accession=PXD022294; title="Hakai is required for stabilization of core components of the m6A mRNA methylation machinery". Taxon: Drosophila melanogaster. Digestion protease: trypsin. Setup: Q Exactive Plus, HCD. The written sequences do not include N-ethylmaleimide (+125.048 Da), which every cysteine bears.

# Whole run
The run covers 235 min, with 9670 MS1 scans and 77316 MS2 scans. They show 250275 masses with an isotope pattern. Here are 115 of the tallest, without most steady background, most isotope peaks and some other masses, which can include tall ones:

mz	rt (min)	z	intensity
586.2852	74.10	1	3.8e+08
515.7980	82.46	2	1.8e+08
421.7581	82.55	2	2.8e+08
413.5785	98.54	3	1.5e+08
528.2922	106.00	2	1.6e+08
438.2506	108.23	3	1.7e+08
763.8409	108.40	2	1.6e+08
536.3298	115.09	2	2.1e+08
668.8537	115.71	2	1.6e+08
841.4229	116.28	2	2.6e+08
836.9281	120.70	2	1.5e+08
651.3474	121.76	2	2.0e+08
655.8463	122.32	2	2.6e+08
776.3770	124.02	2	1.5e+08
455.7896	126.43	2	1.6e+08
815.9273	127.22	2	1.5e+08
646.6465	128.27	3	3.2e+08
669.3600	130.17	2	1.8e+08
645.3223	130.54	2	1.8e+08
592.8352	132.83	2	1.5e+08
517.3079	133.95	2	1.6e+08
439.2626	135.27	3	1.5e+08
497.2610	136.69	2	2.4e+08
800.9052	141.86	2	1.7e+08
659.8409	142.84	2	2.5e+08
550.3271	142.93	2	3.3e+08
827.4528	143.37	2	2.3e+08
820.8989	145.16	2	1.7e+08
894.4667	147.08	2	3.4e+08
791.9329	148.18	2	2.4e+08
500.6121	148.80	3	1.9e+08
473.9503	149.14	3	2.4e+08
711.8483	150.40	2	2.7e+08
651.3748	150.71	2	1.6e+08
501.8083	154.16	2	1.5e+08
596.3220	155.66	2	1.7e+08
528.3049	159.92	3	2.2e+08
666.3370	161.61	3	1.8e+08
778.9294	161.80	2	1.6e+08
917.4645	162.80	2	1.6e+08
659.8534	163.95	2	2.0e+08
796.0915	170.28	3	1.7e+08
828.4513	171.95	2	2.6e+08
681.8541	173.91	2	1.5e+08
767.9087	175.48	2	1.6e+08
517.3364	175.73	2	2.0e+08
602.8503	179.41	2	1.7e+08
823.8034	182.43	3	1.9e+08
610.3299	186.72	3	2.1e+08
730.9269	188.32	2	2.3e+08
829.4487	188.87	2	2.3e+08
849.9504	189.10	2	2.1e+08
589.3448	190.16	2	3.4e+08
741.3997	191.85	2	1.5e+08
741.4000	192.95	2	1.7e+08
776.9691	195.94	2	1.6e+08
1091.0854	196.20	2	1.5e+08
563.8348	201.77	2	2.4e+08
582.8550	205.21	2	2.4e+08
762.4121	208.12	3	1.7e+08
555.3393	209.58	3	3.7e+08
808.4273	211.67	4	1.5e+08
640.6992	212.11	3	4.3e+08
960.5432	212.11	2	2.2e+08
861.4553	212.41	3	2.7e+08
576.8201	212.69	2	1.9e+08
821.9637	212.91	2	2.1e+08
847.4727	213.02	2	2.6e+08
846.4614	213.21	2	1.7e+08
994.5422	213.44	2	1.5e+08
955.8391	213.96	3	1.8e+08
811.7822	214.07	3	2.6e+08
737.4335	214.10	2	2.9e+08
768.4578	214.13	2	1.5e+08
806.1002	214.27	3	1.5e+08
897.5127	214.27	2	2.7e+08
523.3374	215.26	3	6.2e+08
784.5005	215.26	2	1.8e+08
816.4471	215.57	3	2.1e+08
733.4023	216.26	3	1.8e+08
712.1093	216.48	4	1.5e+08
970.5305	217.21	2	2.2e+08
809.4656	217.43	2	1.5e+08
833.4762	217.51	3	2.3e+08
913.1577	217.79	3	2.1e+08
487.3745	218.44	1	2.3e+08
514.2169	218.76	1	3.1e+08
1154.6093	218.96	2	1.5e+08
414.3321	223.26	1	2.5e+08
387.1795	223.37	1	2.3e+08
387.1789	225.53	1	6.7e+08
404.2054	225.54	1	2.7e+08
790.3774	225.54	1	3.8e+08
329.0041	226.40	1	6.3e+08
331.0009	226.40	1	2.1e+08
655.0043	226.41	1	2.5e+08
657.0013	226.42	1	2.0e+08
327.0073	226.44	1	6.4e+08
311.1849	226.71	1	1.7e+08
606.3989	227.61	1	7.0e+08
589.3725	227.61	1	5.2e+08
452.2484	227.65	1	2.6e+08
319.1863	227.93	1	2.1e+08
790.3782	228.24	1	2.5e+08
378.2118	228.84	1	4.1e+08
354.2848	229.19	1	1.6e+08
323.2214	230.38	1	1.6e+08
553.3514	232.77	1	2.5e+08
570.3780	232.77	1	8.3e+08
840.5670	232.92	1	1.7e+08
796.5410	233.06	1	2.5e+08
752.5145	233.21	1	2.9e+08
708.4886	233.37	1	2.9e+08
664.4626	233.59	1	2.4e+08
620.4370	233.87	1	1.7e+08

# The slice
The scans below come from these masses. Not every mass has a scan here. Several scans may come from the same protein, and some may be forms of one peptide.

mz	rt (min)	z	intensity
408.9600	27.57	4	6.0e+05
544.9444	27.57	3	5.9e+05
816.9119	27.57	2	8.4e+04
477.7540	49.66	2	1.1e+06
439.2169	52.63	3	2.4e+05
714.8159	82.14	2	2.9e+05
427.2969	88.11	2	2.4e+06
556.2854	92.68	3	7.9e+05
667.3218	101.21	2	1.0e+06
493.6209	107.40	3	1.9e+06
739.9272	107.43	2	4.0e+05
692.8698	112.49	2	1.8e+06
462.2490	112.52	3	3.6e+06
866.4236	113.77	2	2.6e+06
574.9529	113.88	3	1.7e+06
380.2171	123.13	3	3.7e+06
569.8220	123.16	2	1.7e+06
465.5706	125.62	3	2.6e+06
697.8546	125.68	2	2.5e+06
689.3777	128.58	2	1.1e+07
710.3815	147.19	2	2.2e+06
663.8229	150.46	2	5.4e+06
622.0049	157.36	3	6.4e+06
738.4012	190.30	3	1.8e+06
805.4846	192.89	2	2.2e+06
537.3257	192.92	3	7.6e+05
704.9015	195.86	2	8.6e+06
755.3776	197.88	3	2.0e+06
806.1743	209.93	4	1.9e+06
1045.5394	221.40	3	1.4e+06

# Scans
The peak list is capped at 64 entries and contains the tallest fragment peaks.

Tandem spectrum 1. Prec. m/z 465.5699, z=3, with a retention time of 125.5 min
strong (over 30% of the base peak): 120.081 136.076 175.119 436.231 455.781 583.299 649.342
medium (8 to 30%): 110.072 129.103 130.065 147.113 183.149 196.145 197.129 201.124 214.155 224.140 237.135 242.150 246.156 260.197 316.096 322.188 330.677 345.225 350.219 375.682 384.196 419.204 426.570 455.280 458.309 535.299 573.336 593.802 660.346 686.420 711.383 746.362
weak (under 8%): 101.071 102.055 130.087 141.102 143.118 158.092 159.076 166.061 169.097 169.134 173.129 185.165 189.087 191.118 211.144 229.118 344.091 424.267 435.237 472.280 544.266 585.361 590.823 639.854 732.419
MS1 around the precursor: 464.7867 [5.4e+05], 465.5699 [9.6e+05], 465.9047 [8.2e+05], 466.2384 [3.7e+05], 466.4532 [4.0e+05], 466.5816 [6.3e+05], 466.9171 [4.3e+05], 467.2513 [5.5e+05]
Putative peptide: VHIGQNYFNFR
Conf.: secure
Other candidates: none close
Source protein: Crossveinless d (cv-d, Q9VF24)
Assigned peaks: imm. Q = 101.071 | imm. H = 110.072 | imm. F = 120.081 | imm. Y = 136.076 | y1-NH3 = 158.092 | y1 = 175.119 | b2 = 237.135 | y2 = 322.188 | b3 = 350.219 | y3-NH3 = 419.204 | y3 = 436.231 | b5 = 535.299 | y4 = 583.299 | b6 = 649.342 | y5 = 746.362

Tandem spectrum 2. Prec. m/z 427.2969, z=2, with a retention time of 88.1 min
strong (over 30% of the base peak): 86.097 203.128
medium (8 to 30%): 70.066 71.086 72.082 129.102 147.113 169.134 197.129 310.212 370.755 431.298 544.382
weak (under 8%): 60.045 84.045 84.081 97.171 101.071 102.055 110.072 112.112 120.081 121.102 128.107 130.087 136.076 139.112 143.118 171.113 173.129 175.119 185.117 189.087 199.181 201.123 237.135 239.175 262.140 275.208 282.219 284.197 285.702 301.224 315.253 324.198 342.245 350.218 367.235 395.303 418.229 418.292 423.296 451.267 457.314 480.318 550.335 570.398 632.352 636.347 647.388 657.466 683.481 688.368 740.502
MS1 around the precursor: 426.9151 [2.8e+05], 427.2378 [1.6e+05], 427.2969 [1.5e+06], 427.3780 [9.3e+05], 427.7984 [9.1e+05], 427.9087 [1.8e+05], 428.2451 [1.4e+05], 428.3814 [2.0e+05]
Putative peptide: none found
Seems to contain ions of: LVHPGQPVYLR [z=3] - y1 = 175.119 | b3 = 350.218 | y3 = 451.267 | y4 = 550.335 | b6 = 632.352 | y5 = 647.388

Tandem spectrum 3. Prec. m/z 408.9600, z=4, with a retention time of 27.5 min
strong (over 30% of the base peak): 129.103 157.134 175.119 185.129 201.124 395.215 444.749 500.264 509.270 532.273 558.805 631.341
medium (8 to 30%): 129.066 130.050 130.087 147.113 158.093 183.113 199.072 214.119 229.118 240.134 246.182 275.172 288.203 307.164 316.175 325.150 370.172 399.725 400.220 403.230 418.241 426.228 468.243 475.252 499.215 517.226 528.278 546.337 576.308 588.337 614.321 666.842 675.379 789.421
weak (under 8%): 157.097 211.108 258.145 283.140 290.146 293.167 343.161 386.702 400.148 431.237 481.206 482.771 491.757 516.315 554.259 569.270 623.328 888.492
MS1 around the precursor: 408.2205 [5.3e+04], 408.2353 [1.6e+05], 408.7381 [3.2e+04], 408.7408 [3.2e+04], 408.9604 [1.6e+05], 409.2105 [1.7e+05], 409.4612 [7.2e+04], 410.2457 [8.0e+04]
Putative peptide: VGGSSEVEVNEKKDR
Conf.: secure
Other candidates: none close
Source protein: Heat shock protein 60A (Hsp60A, O02649)
Assigned peaks: a2 = 129.103 | b2 = 157.097 | y1-NH3 = 158.093 | y1 = 175.119 | int EV-CO = 201.124 | int EV-H2O = 211.108 | b3 = 214.119 | int EV = 229.118 | int EK-H2O = 240.134 | int EK = 258.145 | b4-H2O = 283.140 | y2 = 290.146 | int EVN-H2O = 325.150 | int EVN = 343.161 | b5-H2O = 370.172 | y6-NH3++ = 386.702 | y6++ = 395.215 | y3 = 418.241 | y7++ = 444.749 | b6-H2O = 499.215 | y8-H2O++ = 500.264 | y8++ = 509.270 | b6 = 517.226 | y4 = 546.337 | y9++ = 558.805 | y10-H2O++ = 614.321 | y10++ = 623.328 | y11++ = 666.842 | y5 = 675.379 | y6 = 789.421 | y7 = 888.492

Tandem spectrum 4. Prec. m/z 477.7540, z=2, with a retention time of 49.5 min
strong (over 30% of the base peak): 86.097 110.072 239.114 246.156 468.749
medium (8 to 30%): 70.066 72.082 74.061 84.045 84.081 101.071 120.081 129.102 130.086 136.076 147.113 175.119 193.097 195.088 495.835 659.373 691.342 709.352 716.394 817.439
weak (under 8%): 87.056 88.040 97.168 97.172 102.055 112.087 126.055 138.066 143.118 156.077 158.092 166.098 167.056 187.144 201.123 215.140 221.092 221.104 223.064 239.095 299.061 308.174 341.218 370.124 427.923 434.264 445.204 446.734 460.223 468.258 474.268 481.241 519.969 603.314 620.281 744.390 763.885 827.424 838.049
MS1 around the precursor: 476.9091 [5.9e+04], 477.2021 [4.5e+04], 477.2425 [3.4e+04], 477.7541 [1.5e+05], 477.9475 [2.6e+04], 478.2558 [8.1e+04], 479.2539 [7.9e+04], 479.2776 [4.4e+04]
Putative peptide: HTLEIDAR
Conf.: secure
Other candidates: none close
Source protein: Crossveinless d (cv-d, Q9VF24)
Assigned peaks: imm. T = 74.061 | imm. E-H2O = 84.045 | imm. L/I = 86.097 | imm. D = 88.040 | imm. E = 102.055 | imm. H = 110.072 | imm. R-NH3 = 112.087 | y1-NH3 = 158.092 | y1 = 175.119 | int TL-CO = 187.144 | int TL = 215.140 | b2-H2O = 221.104 | b2 = 239.114 | y2 = 246.156 | p-H2O++ = 468.749 | y4 = 474.268 | b4 = 481.241 | y5 = 603.314 | b6-H2O = 691.342 | b6 = 709.352 | y6 = 716.394 | y7 = 817.439

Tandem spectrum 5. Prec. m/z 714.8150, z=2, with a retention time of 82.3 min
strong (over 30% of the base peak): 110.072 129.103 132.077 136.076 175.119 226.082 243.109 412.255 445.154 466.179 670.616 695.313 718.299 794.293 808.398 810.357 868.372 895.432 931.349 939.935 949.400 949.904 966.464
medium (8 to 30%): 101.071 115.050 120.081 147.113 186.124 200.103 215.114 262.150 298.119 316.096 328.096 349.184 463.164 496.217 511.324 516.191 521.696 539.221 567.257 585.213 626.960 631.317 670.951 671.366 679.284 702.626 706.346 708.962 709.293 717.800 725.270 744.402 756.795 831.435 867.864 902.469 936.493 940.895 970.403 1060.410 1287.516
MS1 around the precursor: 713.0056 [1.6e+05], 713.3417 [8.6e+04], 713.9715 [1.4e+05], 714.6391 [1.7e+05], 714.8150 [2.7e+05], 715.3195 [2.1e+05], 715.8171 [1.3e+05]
Putative peptide: EWM[+15.9949]ASIQAM[+15.9949]SSR
Conf.: secure
Other candidates: none close
Source protein: Aspartate aminotransferase, cytoplasmic (Got1, Q8IHB4)
Assigned peaks: imm. Q = 101.071 | y1 = 175.119 | y2 = 262.150 | b2-H2O = 298.119 | y3 = 349.184 | b3-H2O = 445.154 | b3 = 463.164 | y4 = 496.217 | b4-H2O = 516.191 | y5 = 567.257 | y6-CH4SO = 631.317 | y6 = 695.313 | y7-CH4SO = 744.402 | y7 = 808.398 | y8-CH4SO = 831.435 | y8 = 895.432 | y9-CH4SO = 902.469 | y9 = 966.464

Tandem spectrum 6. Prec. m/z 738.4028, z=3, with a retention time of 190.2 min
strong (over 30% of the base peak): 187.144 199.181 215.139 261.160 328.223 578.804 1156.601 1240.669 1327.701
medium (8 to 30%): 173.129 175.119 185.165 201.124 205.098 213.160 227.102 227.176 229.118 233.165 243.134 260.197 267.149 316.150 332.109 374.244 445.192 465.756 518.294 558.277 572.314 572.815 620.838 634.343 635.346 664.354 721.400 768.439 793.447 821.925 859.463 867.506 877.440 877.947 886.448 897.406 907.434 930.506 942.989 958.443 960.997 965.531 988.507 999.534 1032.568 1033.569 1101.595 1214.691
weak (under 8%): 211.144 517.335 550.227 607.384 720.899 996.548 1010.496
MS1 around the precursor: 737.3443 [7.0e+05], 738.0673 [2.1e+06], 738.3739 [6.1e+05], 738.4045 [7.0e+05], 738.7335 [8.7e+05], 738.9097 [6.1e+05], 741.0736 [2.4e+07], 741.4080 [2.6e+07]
Putative peptide: TILLESDISPFEVNHSGLIK at M+1
Conf.: secure
Other candidates: none close
Source protein: E3 ubiquitin-protein ligase (F6M9W0)
Assigned peaks: int IS-CO = 173.129 | y3++ = 187.144 | int IL-CO = 199.181 | int IS = 201.124 | b2 = 215.139 | int IL = 227.176 | int DI = 229.118 | int LE = 243.134 | y2 = 260.197 | int SDI = 316.150 | b3 = 328.223 | int ESD = 332.109 | int LESD = 445.192 | y5 = 517.335 | y10++ = 572.314 | y10++ iso1 = 572.815 | y11++ = 620.838 | y12++ = 664.354 | y13++ = 720.899 | y13++ iso1 = 721.400 | y7 = 768.439 | y15++ = 821.925 | y8 = 867.506 | y16-H2O++ = 877.440 | y16-H2O++ iso1 = 877.947 | y16++ = 886.448 | y17++ = 942.989 | y9 = 996.548 | y18++ = 999.534 | y11 = 1240.669 | y12 = 1327.701

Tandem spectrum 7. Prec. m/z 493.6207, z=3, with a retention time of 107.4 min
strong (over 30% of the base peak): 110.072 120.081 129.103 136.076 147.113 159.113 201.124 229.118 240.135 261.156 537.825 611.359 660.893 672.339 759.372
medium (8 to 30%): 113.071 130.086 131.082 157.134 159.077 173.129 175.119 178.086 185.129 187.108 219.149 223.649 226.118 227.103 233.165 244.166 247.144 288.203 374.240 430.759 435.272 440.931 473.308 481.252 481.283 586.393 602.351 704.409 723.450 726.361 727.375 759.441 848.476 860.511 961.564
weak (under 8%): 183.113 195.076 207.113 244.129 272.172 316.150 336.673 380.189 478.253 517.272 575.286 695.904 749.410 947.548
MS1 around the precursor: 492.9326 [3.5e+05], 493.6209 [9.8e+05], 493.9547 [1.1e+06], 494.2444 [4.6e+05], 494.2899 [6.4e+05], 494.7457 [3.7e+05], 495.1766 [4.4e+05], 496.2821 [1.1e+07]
Putative peptide: ASVFLTHHLVLNK
Conf.: secure
Other candidates: none close
Source protein: Crossveinless d (cv-d, Q9VF24)
Assigned peaks: imm. H = 110.072 | imm. F = 120.081 | y1-H2O = 129.103 | y1-NH3 = 130.086 | y2++ = 131.082 | y1 = 147.113 | b2 = 159.077 | int SV-CO = 159.113 | int SV = 187.108 | int VF-CO = 219.149 | b3-H2O = 240.135 | y2-NH3 = 244.129 | int VF = 247.144 | y2 = 261.156 | y3 = 374.240 | y7++ = 430.759 | y11+++ = 440.931 | y4 = 473.308 | y8++ = 481.283 | y9++ = 537.825 | y5 = 586.393 | y10-H2O++ = 602.351 | y10++ = 611.359 | y11++ = 660.893 | y12++ = 704.409 | y6 = 723.450 | y7 = 860.511 | y8 = 961.564

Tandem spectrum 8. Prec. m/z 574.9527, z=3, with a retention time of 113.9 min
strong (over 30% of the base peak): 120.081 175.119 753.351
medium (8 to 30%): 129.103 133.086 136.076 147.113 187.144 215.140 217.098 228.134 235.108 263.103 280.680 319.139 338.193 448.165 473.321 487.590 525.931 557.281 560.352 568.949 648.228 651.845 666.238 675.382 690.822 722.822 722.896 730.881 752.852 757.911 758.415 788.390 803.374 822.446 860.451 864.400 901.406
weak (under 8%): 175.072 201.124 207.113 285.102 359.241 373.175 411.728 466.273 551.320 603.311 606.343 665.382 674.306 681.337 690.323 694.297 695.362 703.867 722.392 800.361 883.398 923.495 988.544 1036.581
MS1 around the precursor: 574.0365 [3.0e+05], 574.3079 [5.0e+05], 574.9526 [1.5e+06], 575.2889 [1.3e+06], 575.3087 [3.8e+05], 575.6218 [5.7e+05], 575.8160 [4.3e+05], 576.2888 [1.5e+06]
Putative peptide: FDASHELTFDSGLKR
Conf.: secure
Other candidates: none close
Source protein: Crossveinless d (cv-d, Q9VF24)
Assigned peaks: imm. F = 120.081 | y1 = 175.119 | int LT-CO = 187.144 | int LT = 215.140 | a2 = 235.108 | b2 = 263.103 | y5++ = 280.680 | y6++ = 338.193 | int DSGL = 373.175 | y7++ = 411.728 | y4 = 473.321 | y13+++ = 487.590 | y14+++ = 525.931 | y5 = 560.352 | p-H2O+++ = 568.949 | y11++ = 651.845 | y6 = 675.382 | y12++ = 695.362 | y13++ = 730.881 | y14++ = 788.390 | b7 = 800.361 | y7 = 822.446 | b8-H2O = 883.398 | b8 = 901.406 | y8 = 923.495 | y9 = 1036.581

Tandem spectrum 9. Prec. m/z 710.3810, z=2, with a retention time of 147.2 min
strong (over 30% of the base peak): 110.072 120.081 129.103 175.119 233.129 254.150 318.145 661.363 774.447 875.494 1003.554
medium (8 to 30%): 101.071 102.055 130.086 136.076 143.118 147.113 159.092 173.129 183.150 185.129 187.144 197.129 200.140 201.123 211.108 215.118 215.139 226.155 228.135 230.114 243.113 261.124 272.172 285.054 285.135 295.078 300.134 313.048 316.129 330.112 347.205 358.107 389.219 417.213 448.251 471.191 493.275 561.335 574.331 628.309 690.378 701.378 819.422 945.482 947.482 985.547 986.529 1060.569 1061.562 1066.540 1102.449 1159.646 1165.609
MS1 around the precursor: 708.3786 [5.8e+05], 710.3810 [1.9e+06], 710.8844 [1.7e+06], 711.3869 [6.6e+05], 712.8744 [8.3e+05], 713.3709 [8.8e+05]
Putative peptide: [+42.0106]-AFGVQTISGTGALR
Conf.: favoured
Other candidates: none close
Source protein: Aspartate aminotransferase, cytoplasmic (Got1, Q8IHB4), if the peptide is right
Assigned peaks: imm. Q = 101.071 | imm. F = 120.081 | int IS-CO = 173.129 | y1 = 175.119 | int AL = 185.129 | int TI-CO = 187.144 | int TI-H2O = 197.129 | int VQ-CO = 200.140 | int IS = 201.123 | int TI = 215.139 | int VQ = 228.135 | int QT = 230.114 | a2 = 233.129 | b2-H2O = 243.113 | b2 = 261.124 | b3-H2O = 300.134 | b3 = 318.145 | a4 = 389.219 | b4 = 417.213 | y10-H2O++ = 493.275 | y6 = 574.331 | b6-H2O = 628.309 | y7 = 661.363 | p-H2O++ = 701.378 | y8 = 774.447 | y9 = 875.494 | y10-H2O = 985.547 | y10-NH3 = 986.529 | y10 = 1003.554 | y12 = 1159.646

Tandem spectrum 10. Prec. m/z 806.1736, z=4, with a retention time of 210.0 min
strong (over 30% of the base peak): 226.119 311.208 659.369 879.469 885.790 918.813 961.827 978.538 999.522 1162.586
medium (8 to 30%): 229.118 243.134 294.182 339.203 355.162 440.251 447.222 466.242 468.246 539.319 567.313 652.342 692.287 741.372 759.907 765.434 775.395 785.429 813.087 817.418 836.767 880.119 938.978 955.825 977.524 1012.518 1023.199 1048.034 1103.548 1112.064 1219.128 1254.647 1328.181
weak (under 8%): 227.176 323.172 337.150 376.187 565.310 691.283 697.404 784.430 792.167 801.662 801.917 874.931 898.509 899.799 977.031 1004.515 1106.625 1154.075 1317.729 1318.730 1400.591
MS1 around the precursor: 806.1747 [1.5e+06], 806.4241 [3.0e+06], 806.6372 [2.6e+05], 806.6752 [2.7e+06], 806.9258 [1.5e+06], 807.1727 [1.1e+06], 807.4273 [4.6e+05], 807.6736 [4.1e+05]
Putative peptide: GPAIEVFALTQAFKDDSNPNKVNLSVGAYR
Conf.: secure
Other candidates: none close
Source protein: Aspartate aminotransferase, cytoplasmic (Got1, Q8IHB4)
Assigned peaks: b3 = 226.119 | int EV = 229.118 | int IE = 243.134 | a4 = 311.208 | b4 = 339.203 | int EVF = 376.187 | a5 = 440.251 | int EVFA = 447.222 | y4 = 466.242 | b5 = 468.246 | a6 = 539.319 | y5 = 565.310 | b6 = 567.313 | y6 = 652.342 | y12++ = 659.369 | y14++ = 759.907 | y7 = 765.434 | y21+++ = 775.395 | p-H2O++++ = 801.662 | p-NH3++++ = 801.917 | y22+++ = 813.087 | y15++ = 817.418 | y23+++ = 836.767 | y16++ = 874.931 | y8 = 879.469 | y24+++ = 885.790 | b9 = 898.509 | y25+++ = 918.813 | y17++ = 938.978 | y26+++ = 961.827 | y9 = 978.538 | y27+++ = 999.522 | y18++ = 1012.518 | y28+++ = 1023.199 | y19++ = 1048.034 | y20-NH3++ = 1103.548 | y10 = 1106.625 | y20++ = 1112.064 | y21-NH3++ = 1154.075 | y21++ = 1162.586 | y22++ = 1219.128 | y23++ = 1254.647 | y12 = 1317.729 | y12 iso1 = 1318.730 | y24++ = 1328.181

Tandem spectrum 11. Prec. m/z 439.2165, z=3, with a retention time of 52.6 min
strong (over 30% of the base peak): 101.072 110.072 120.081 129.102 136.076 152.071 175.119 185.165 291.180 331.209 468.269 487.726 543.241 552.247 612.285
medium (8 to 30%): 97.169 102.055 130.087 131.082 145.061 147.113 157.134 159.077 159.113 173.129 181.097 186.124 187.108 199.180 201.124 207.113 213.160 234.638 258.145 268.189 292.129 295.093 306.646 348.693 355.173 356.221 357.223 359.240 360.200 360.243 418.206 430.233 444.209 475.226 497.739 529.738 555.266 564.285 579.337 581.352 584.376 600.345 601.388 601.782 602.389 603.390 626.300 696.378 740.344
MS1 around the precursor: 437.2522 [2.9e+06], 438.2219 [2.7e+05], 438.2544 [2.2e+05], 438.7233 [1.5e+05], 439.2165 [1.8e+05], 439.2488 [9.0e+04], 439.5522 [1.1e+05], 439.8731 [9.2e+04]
Putative peptide: LVESFQHDGQR
Conf.: secure
Other candidates: none close
Source protein: E3 ubiquitin-protein ligase (F6M9W0)
Assigned peaks: imm. Q = 101.072 | imm. E = 102.055 | imm. H = 110.072 | imm. F = 120.081 | y1 = 175.119 | a2 = 185.165 | b2 = 213.160 | y5++ = 306.646 | y3 = 360.200 | y7++ = 444.209 | y4 = 475.226 | y8++ = 487.726 | y9-H2O++ = 543.241 | y9++ = 552.247 | y10++ = 601.782 | y5 = 612.285 | y6 = 740.344

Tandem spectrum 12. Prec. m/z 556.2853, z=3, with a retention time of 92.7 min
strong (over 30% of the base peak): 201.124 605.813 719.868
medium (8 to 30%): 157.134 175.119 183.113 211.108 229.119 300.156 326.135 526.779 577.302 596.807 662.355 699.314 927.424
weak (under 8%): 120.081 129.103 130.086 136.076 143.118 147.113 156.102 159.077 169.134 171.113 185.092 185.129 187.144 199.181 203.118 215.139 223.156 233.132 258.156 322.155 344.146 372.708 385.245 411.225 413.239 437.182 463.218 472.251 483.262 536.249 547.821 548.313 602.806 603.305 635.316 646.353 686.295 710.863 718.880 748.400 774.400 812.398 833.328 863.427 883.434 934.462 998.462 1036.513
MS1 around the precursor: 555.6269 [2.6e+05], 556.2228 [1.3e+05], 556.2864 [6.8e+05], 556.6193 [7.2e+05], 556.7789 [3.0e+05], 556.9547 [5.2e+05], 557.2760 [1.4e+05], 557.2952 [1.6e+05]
Putative peptide: EVDIGTSYRQETIR
Conf.: secure
Other candidates: none close
Source protein: Crossveinless d (cv-d, Q9VF24)
Assigned peaks: imm. Y = 136.076 | int IG-CO = 143.118 | int GT = 159.077 | int IG = 171.113 | y1 = 175.119 | int TI-CO = 187.144 | a2 = 201.124 | b2-H2O = 211.108 | int TI = 215.139 | b2 = 229.119 | b3-H2O = 326.135 | b3 = 344.146 | y7++ = 483.262 | y8++ = 526.779 | y9++ = 577.302 | y10-H2O++ = 596.807 | y10++ = 605.813 | y5 = 646.353 | y11++ = 662.355 | y12-H2O++ = 710.863 | y12++ = 719.868

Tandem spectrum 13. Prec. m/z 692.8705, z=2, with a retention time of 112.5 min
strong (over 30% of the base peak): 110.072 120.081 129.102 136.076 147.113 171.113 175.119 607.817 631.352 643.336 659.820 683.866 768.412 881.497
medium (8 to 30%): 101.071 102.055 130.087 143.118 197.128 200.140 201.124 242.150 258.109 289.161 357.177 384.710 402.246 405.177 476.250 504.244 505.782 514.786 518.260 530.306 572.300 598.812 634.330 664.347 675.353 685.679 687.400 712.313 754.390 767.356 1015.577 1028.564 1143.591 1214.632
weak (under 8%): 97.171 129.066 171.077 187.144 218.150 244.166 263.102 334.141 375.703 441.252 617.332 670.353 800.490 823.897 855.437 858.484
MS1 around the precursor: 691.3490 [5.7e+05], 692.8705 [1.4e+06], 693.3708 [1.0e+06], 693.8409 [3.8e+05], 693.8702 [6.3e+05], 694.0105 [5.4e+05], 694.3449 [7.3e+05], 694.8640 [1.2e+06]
Putative peptide: VAADFLHTQLNR
Conf.: secure
Other candidates: none close
Source protein: Aspartate aminotransferase, cytoplasmic (Got1, Q8IHB4)
Assigned peaks: imm. Q = 101.071 | imm. H = 110.072 | imm. F = 120.081 | a2 = 143.118 | b2 = 171.113 | y1 = 175.119 | b3 = 242.150 | int AAD = 258.109 | int DF = 263.102 | y2 = 289.161 | int ADF = 334.141 | b4 = 357.177 | y6-H2O++ = 375.703 | y6++ = 384.710 | y3 = 402.246 | int AADF = 405.177 | y7++ = 441.252 | a5 = 476.250 | b5 = 504.244 | y8-H2O++ = 505.782 | y8++ = 514.786 | y4 = 530.306 | y9++ = 572.300 | y10-H2O++ = 598.812 | y10++ = 607.817 | b6 = 617.332 | y5 = 631.352 | y11-H2O++ = 634.330 | y11++ = 643.336 | p-H2O++ = 683.866 | b7 = 754.390 | y6 = 768.412 | b8 = 855.437 | y7 = 881.497 | y8 = 1028.564 | y9 = 1143.591 | y10 = 1214.632

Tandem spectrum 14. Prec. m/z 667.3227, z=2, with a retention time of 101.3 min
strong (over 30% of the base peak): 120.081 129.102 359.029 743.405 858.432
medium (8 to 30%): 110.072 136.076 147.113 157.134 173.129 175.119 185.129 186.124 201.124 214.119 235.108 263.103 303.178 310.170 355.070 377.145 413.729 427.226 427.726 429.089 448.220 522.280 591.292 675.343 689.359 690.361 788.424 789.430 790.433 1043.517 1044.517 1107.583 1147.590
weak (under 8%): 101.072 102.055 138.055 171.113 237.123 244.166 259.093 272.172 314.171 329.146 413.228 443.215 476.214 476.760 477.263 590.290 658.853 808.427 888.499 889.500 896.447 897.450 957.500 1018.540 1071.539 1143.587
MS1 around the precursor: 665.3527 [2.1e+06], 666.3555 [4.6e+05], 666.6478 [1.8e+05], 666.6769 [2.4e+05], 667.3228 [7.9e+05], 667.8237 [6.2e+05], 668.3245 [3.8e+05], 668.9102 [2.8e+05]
Putative peptide: no peptide assigned

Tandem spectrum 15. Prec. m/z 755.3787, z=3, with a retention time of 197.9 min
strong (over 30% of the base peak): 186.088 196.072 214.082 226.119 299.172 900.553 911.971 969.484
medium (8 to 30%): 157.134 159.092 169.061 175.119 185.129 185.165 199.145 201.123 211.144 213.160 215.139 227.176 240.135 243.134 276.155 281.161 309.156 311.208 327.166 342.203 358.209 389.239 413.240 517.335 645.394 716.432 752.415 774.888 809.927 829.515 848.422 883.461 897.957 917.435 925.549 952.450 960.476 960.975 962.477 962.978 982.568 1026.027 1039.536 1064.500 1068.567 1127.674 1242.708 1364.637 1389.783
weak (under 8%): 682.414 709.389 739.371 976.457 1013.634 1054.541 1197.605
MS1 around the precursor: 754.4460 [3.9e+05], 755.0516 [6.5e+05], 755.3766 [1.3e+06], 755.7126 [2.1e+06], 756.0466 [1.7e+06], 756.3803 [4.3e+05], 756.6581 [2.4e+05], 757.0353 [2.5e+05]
Putative peptide: GPAIEVFALTQAFKDDSNPNK at M+2
Conf.: probable
Other candidates: none close
Source protein: Aspartate aminotransferase, cytoplasmic (Got1, Q8IHB4)
Assigned peaks: b3 = 226.119 | y3 = 358.209 | y13++ = 739.371 | y14++ = 774.888 | y15++ = 848.422 | y16++ = 897.957 | y8 = 917.435 | y17++ = 962.477 | y17++ iso1 = 962.978 | y19++ = 1054.541 | y9 = 1064.500 | y12 = 1364.637

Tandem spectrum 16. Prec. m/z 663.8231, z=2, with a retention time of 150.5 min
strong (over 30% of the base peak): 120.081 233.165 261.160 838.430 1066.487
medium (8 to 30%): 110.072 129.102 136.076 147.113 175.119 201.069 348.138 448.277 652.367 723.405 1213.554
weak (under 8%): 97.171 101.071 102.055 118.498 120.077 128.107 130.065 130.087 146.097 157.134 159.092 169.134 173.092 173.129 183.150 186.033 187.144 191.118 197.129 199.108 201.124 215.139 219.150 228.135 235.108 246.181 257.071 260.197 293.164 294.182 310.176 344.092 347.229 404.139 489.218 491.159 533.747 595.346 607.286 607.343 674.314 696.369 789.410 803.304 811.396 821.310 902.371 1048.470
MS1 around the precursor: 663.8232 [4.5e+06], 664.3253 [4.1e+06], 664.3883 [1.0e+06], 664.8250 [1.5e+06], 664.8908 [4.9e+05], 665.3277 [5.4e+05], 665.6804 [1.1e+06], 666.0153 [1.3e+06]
Putative peptide: IFCDAGFTTVK
Conf.: secure
Other candidates: none close
Source protein: Aspartate aminotransferase, cytoplasmic (Got1, Q8IHB4)
Assigned peaks: imm. F = 120.081 | y1-H2O = 129.102 | y1-NH3 = 130.087 | y1 = 147.113 | int TV-CO = 173.129 | int TV = 201.124 | a2 = 233.165 | y2 = 246.181 | b2 = 261.160 | int CD = 344.092 | y3 = 347.229 | y4 = 448.277 | b3 = 489.218 | int FCD = 491.159 | y9++ = 533.747 | y5 = 595.346 | y10++ = 607.286 | y6 = 652.367 | y7 = 723.405 | y8 = 838.430 | y9-H2O = 1048.470 | y9 = 1066.487 | y10 = 1213.554

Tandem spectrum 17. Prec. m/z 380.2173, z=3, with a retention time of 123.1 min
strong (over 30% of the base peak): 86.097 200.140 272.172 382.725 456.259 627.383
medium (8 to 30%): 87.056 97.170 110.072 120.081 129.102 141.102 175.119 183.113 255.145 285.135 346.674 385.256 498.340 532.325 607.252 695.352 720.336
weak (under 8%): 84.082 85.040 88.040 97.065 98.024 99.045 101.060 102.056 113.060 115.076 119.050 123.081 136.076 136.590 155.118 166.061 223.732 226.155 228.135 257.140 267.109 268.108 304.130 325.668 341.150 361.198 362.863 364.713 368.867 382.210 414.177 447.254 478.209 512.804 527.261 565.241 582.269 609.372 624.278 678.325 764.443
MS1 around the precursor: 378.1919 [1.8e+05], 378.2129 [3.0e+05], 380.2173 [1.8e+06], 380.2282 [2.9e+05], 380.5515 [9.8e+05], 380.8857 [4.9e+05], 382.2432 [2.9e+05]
Putative peptide: NIFHEIIPR
Conf.: secure
Other candidates: none close
Source protein: Crossveinless d (cv-d, Q9VF24)
Assigned peaks: imm. L/I = 86.097 | a1 = 87.056 | imm. E = 102.056 | imm. H = 110.072 | imm. F = 120.081 | y2++ = 136.590 | y1 = 175.119 | a2 = 200.140 | b2 = 228.135 | y2-NH3 = 255.145 | int FH-CO = 257.140 | int HE = 267.109 | y2 = 272.172 | int FH = 285.135 | y6++ = 382.725 | y3 = 385.256 | int FHE = 414.177 | y7-H2O++ = 447.254 | y7++ = 456.259 | y4 = 498.340 | y8++ = 512.804 | int IFHE = 527.261 | y5-H2O = 609.372 | b5-NH3 = 624.278 | y5 = 627.383 | y6 = 764.443

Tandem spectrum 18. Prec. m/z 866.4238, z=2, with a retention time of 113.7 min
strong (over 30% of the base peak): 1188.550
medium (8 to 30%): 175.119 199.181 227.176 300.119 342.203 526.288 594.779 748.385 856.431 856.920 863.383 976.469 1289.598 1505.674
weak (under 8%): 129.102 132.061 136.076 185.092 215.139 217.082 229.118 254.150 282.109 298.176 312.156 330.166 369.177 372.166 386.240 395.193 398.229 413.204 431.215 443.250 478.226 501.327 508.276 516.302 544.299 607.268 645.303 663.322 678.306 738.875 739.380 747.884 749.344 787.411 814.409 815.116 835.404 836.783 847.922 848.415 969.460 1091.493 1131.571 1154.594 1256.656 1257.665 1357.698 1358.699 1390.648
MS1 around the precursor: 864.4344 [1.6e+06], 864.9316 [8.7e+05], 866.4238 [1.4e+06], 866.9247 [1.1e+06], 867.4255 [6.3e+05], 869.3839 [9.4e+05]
Putative peptide: LLDTTPDLNAAESSER
Conf.: secure
Other candidates: none close
Source protein: E3 ubiquitin-protein ligase (F6M9W0)
Assigned peaks: y1 = 175.119 | a2 = 199.181 | int DT = 217.082 | b2 = 227.176 | int LD = 229.118 | int LDT-H2O = 312.156 | int LDT = 330.166 | b3 = 342.203 | int LDTT = 431.215 | b4 = 443.250 | y4 = 478.226 | a5 = 516.302 | b5-H2O = 526.288 | b5 = 544.299 | y11++ = 594.779 | y5 = 607.268 | y12++ = 645.303 | y6 = 678.306 | y7 = 749.344 | y8 = 863.383 | y9 = 976.469 | y10 = 1091.493 | y11 = 1188.550 | y12 = 1289.598 | y13 = 1390.648 | y14 = 1505.674

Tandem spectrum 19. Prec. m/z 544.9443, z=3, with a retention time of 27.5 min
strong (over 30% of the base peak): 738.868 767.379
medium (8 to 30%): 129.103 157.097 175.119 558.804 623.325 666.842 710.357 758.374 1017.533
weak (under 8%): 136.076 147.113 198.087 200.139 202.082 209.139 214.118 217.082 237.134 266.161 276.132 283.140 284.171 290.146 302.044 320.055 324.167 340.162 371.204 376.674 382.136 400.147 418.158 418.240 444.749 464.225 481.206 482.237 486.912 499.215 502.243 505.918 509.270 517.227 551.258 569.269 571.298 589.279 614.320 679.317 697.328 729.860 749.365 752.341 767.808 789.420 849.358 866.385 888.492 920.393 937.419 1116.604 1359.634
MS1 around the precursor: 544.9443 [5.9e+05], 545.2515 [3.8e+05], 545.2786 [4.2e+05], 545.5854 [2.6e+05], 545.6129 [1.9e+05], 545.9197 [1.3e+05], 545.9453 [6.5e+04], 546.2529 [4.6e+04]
The same neutral mass as scan 3, in a different charge state and at about the same time. Recurring here: that scan's y3, y6, y7, y7++, y8++, y9++, y10++ and y11++.
Putative peptide: VGGSSEVEVNEKKDR
Conf.: secure
Other candidates: none close
Source protein: Heat shock protein 60A (Hsp60A, O02649)
Assigned peaks: a2 = 129.103 | b2 = 157.097 | y1 = 175.119 | int GGS = 202.082 | b3 = 214.118 | int SE = 217.082 | b4-H2O = 283.140 | y2 = 290.146 | y3 = 418.240 | y7++ = 444.749 | b6-H2O = 499.215 | y8++ = 509.270 | b6 = 517.227 | y9++ = 558.804 | y10-H2O++ = 614.320 | y10++ = 623.325 | y11++ = 666.842 | y12++ = 710.357 | b14++ = 729.860 | y13++ = 738.868 | y14-H2O++ = 758.374 | y14++ = 767.379 | y6 = 789.420 | y7 = 888.492 | y8 = 1017.533 | y9 = 1116.604
Likely interfering peptide: HVSSASQANYSMSHK [z=3] - y1 = 147.113 | b2 = 237.134 | y2 = 284.171 | b3 = 324.167 | y3 = 371.204 | b5 = 482.237 | y4 = 502.243 | b6 = 569.269 | y5 = 589.279 | b7 = 697.328 | y6 = 752.341 | y7 = 866.385 | y8 = 937.419

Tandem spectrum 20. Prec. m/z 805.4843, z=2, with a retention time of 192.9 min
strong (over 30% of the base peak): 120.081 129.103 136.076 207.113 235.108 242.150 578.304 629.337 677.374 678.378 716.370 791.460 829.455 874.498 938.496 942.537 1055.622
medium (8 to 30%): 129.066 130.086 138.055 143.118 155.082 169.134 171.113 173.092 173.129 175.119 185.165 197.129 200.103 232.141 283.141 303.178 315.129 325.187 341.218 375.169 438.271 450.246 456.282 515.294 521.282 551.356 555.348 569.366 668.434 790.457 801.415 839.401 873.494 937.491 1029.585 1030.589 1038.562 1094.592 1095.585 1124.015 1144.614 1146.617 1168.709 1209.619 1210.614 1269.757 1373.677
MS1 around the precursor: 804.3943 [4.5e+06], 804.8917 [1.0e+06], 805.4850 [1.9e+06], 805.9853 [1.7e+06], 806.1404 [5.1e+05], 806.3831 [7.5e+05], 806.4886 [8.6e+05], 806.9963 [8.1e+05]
Putative peptide: VAAVTLLLISNPTAAR
Conf.: secure
Other candidates: none close
Source protein: Crossveinless d (cv-d, Q9VF24)
Assigned peaks: a2 = 143.118 | b2 = 171.113 | y1 = 175.119 | b3 = 242.150 | b4 = 341.218 | y5 = 515.294 | b6 = 555.348 | y6 = 629.337 | b7 = 668.434 | y7 = 716.370 | y8 = 829.455 | y9 = 942.537 | y10 = 1055.622 | y11 = 1168.709 | y12 = 1269.757

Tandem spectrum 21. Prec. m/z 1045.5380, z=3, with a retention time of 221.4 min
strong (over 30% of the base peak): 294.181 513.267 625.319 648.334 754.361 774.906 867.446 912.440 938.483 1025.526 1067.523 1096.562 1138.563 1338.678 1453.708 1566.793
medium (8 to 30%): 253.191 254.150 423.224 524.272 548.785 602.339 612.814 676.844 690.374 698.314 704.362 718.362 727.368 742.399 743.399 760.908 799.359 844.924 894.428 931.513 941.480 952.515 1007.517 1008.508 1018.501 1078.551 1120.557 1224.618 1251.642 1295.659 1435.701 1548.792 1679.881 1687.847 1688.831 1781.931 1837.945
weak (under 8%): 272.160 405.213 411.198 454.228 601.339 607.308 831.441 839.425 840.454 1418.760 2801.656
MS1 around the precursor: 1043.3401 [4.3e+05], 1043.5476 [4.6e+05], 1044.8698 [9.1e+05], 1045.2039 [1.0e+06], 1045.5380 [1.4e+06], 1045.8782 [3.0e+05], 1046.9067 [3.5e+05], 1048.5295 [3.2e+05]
Putative peptide: SPQQQETLIAQAGTLLDSLAEALETTEFK at M+2
Conf.: secure
Other candidates: none close
Source protein: Crossveinless d (cv-d, Q9VF24)
Assigned peaks: int GTL-H2O = 254.150 | int GTL = 272.160 | y2 = 294.181 | y3-H2O = 405.213 | y3 = 423.224 | y4 = 524.272 | y5-H2O = 607.308 | y5 = 625.319 | b6 = 698.314 | y6 = 754.361 | b7 = 799.359 | y15-H2O++ = 831.441 | y7 = 867.446 | b8-H2O = 894.428 | b8 = 912.440 | y8 = 938.483 | b9-H2O = 1007.517 | b9-NH3 = 1008.508 | b9 = 1025.526 | y9 = 1067.523 | b10-H2O = 1078.551 | b10 = 1096.562 | y10-H2O = 1120.557 | y10 = 1138.563 | b11 = 1224.618 | y11 = 1251.642 | b12 = 1295.659 | y12 = 1338.678 | b15-H2O = 1548.792 | p++ = 1566.793 | y17 = 1837.945

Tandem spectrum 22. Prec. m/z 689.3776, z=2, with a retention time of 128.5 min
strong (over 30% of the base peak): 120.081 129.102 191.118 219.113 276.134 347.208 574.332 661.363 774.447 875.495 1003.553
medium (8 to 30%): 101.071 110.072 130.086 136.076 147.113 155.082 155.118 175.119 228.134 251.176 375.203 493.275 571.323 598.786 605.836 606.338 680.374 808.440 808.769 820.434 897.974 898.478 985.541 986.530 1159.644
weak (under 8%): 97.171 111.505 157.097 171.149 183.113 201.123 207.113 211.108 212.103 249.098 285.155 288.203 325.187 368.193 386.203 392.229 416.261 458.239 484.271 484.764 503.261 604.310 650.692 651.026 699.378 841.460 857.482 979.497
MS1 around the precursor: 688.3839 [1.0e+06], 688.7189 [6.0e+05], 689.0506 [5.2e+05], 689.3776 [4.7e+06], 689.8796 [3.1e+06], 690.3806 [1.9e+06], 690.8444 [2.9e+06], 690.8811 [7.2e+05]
Putative peptide: AFGVQTISGTGALR
Conf.: secure
Other candidates: none close
Source protein: Aspartate aminotransferase, cytoplasmic (Got1, Q8IHB4)
Assigned peaks: imm. Q = 101.071 | imm. F = 120.081 | int GV-CO = 129.102 | int GV = 157.097 | y1 = 175.119 | int IS-H2O = 183.113 | a2 = 191.118 | int IS = 201.123 | b2 = 219.113 | int VQ = 228.134 | b3 = 276.134 | int GVQ = 285.155 | y2 = 288.203 | a4 = 347.208 | b4 = 375.203 | int GVQT = 386.203 | y4 = 416.261 | y10-H2O++ = 493.275 | b5 = 503.261 | y12-H2O++ = 571.323 | y6 = 574.332 | b6 = 604.310 | y7 = 661.363 | p-H2O++ = 680.374 | b7-H2O = 699.378 | y8 = 774.447 | y9-H2O = 857.482 | y9 = 875.495 | y10-H2O = 985.541 | y10-NH3 = 986.530 | y10 = 1003.553 | y12 = 1159.644

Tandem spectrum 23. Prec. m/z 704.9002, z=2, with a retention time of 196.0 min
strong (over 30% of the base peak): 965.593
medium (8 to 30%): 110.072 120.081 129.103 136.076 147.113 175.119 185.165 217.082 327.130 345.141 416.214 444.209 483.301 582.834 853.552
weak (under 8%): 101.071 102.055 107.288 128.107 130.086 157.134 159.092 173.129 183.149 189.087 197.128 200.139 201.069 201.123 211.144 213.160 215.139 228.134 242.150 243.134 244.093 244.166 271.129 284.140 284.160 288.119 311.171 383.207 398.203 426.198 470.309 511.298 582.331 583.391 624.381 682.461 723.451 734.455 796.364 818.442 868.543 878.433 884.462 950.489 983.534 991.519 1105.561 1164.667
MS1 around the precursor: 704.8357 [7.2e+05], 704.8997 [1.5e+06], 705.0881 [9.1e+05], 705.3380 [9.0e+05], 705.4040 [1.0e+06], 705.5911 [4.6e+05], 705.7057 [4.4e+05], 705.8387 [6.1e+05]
Putative peptide: TDAGVPWVLPVVR
Conf.: secure
Other candidates: none close
Source protein: Aspartate aminotransferase, cytoplasmic (Got1, Q8IHB4)
Assigned peaks: imm. W = 159.092 | y1 = 175.119 | int LP-CO = 183.149 | int VL-CO = 185.165 | a2 = 189.087 | int VP = 197.128 | int LP = 211.144 | int VL = 213.160 | b2 = 217.082 | int AGV = 228.134 | int DAG = 244.093 | int PW = 284.140 | b3 = 288.119 | b4-H2O = 327.130 | b4 = 345.141 | int VPW = 383.207 | a5 = 416.214 | b5-H2O = 426.198 | b5 = 444.209 | y4 = 470.309 | y8++ = 483.301 | y5 = 583.391 | y6 = 682.461 | y7 = 868.543 | y8 = 965.593

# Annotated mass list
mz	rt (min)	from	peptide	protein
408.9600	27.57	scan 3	VGGSSEVEVNEKKDR	Hsp60A
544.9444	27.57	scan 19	VGGSSEVEVNEKKDR	Hsp60A
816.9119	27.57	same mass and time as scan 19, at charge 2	VGGSSEVEVNEKKDR	Hsp60A
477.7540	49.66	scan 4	HTLEIDAR	cv-d
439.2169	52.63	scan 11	LVESFQHDGQR	E3 ubiquitin-protein ligase (F6M9W0)
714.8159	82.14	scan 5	EWM[+15.9949]ASIQAM[+15.9949]SSR	Got1
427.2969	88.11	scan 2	unknown	-
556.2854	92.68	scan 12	EVDIGTSYRQETIR	cv-d
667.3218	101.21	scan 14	unknown	-
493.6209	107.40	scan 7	ASVFLTHHLVLNK	cv-d
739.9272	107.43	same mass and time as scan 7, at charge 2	ASVFLTHHLVLNK	cv-d
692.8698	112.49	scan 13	VAADFLHTQLNR	Got1
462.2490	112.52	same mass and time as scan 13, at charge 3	VAADFLHTQLNR	Got1
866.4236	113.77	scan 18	LLDTTPDLNAAESSER	E3 ubiquitin-protein ligase (F6M9W0)
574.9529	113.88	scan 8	FDASHELTFDSGLKR	cv-d
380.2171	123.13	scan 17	NIFHEIIPR	cv-d
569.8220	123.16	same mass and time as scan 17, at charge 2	NIFHEIIPR	cv-d
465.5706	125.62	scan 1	VHIGQNYFNFR	cv-d
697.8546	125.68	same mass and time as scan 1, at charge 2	VHIGQNYFNFR	cv-d
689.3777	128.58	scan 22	AFGVQTISGTGALR	Got1
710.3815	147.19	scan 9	[+42.0106]-AFGVQTISGTGALR (uncertain)	Got1, if the peptide is right
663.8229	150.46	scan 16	IFCDAGFTTVK	Got1
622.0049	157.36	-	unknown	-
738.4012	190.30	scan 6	TILLESDISPFEVNHSGLIK at M+1	E3 ubiquitin-protein ligase (F6M9W0)
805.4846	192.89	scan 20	VAAVTLLLISNPTAAR	cv-d
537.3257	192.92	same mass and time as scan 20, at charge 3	VAAVTLLLISNPTAAR	cv-d
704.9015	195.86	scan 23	TDAGVPWVLPVVR	Got1
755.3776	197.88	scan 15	GPAIEVFALTQAFKDDSNPNK at M+2	Got1
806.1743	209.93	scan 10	GPAIEVFALTQAFKDDSNPNKVNLSVGAYR	Got1
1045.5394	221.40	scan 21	SPQQQETLIAQAGTLLDSLAEALETTEFK at M+2	cv-d

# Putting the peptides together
- Scans 1, 4, 7, 8, 12, 17, 20 and 21: 8 peptides of Crossveinless d (cv-d, Q9VF24). These scans cover residues 300-328, 358-380, 385-397, 555-570, 823-830, 1261-1275 and 1337-1347 of its 1470 residues.
- Scans 5, 10, 13, 15, 16, 22 and 23: 7 peptides of Aspartate aminotransferase, cytoplasmic (Got1, Q8IHB4). These scans cover residues 42-84, 130-155, 171-181 and 343-354 of its 448 residues. Scan 9 may belong here too.
- Scans 6, 11 and 18: 3 peptides of E3 ubiquitin-protein ligase (F6M9W0). These scans cover residues 1275-1285, 2131-2150 and 2578-2593 of its 3140 residues.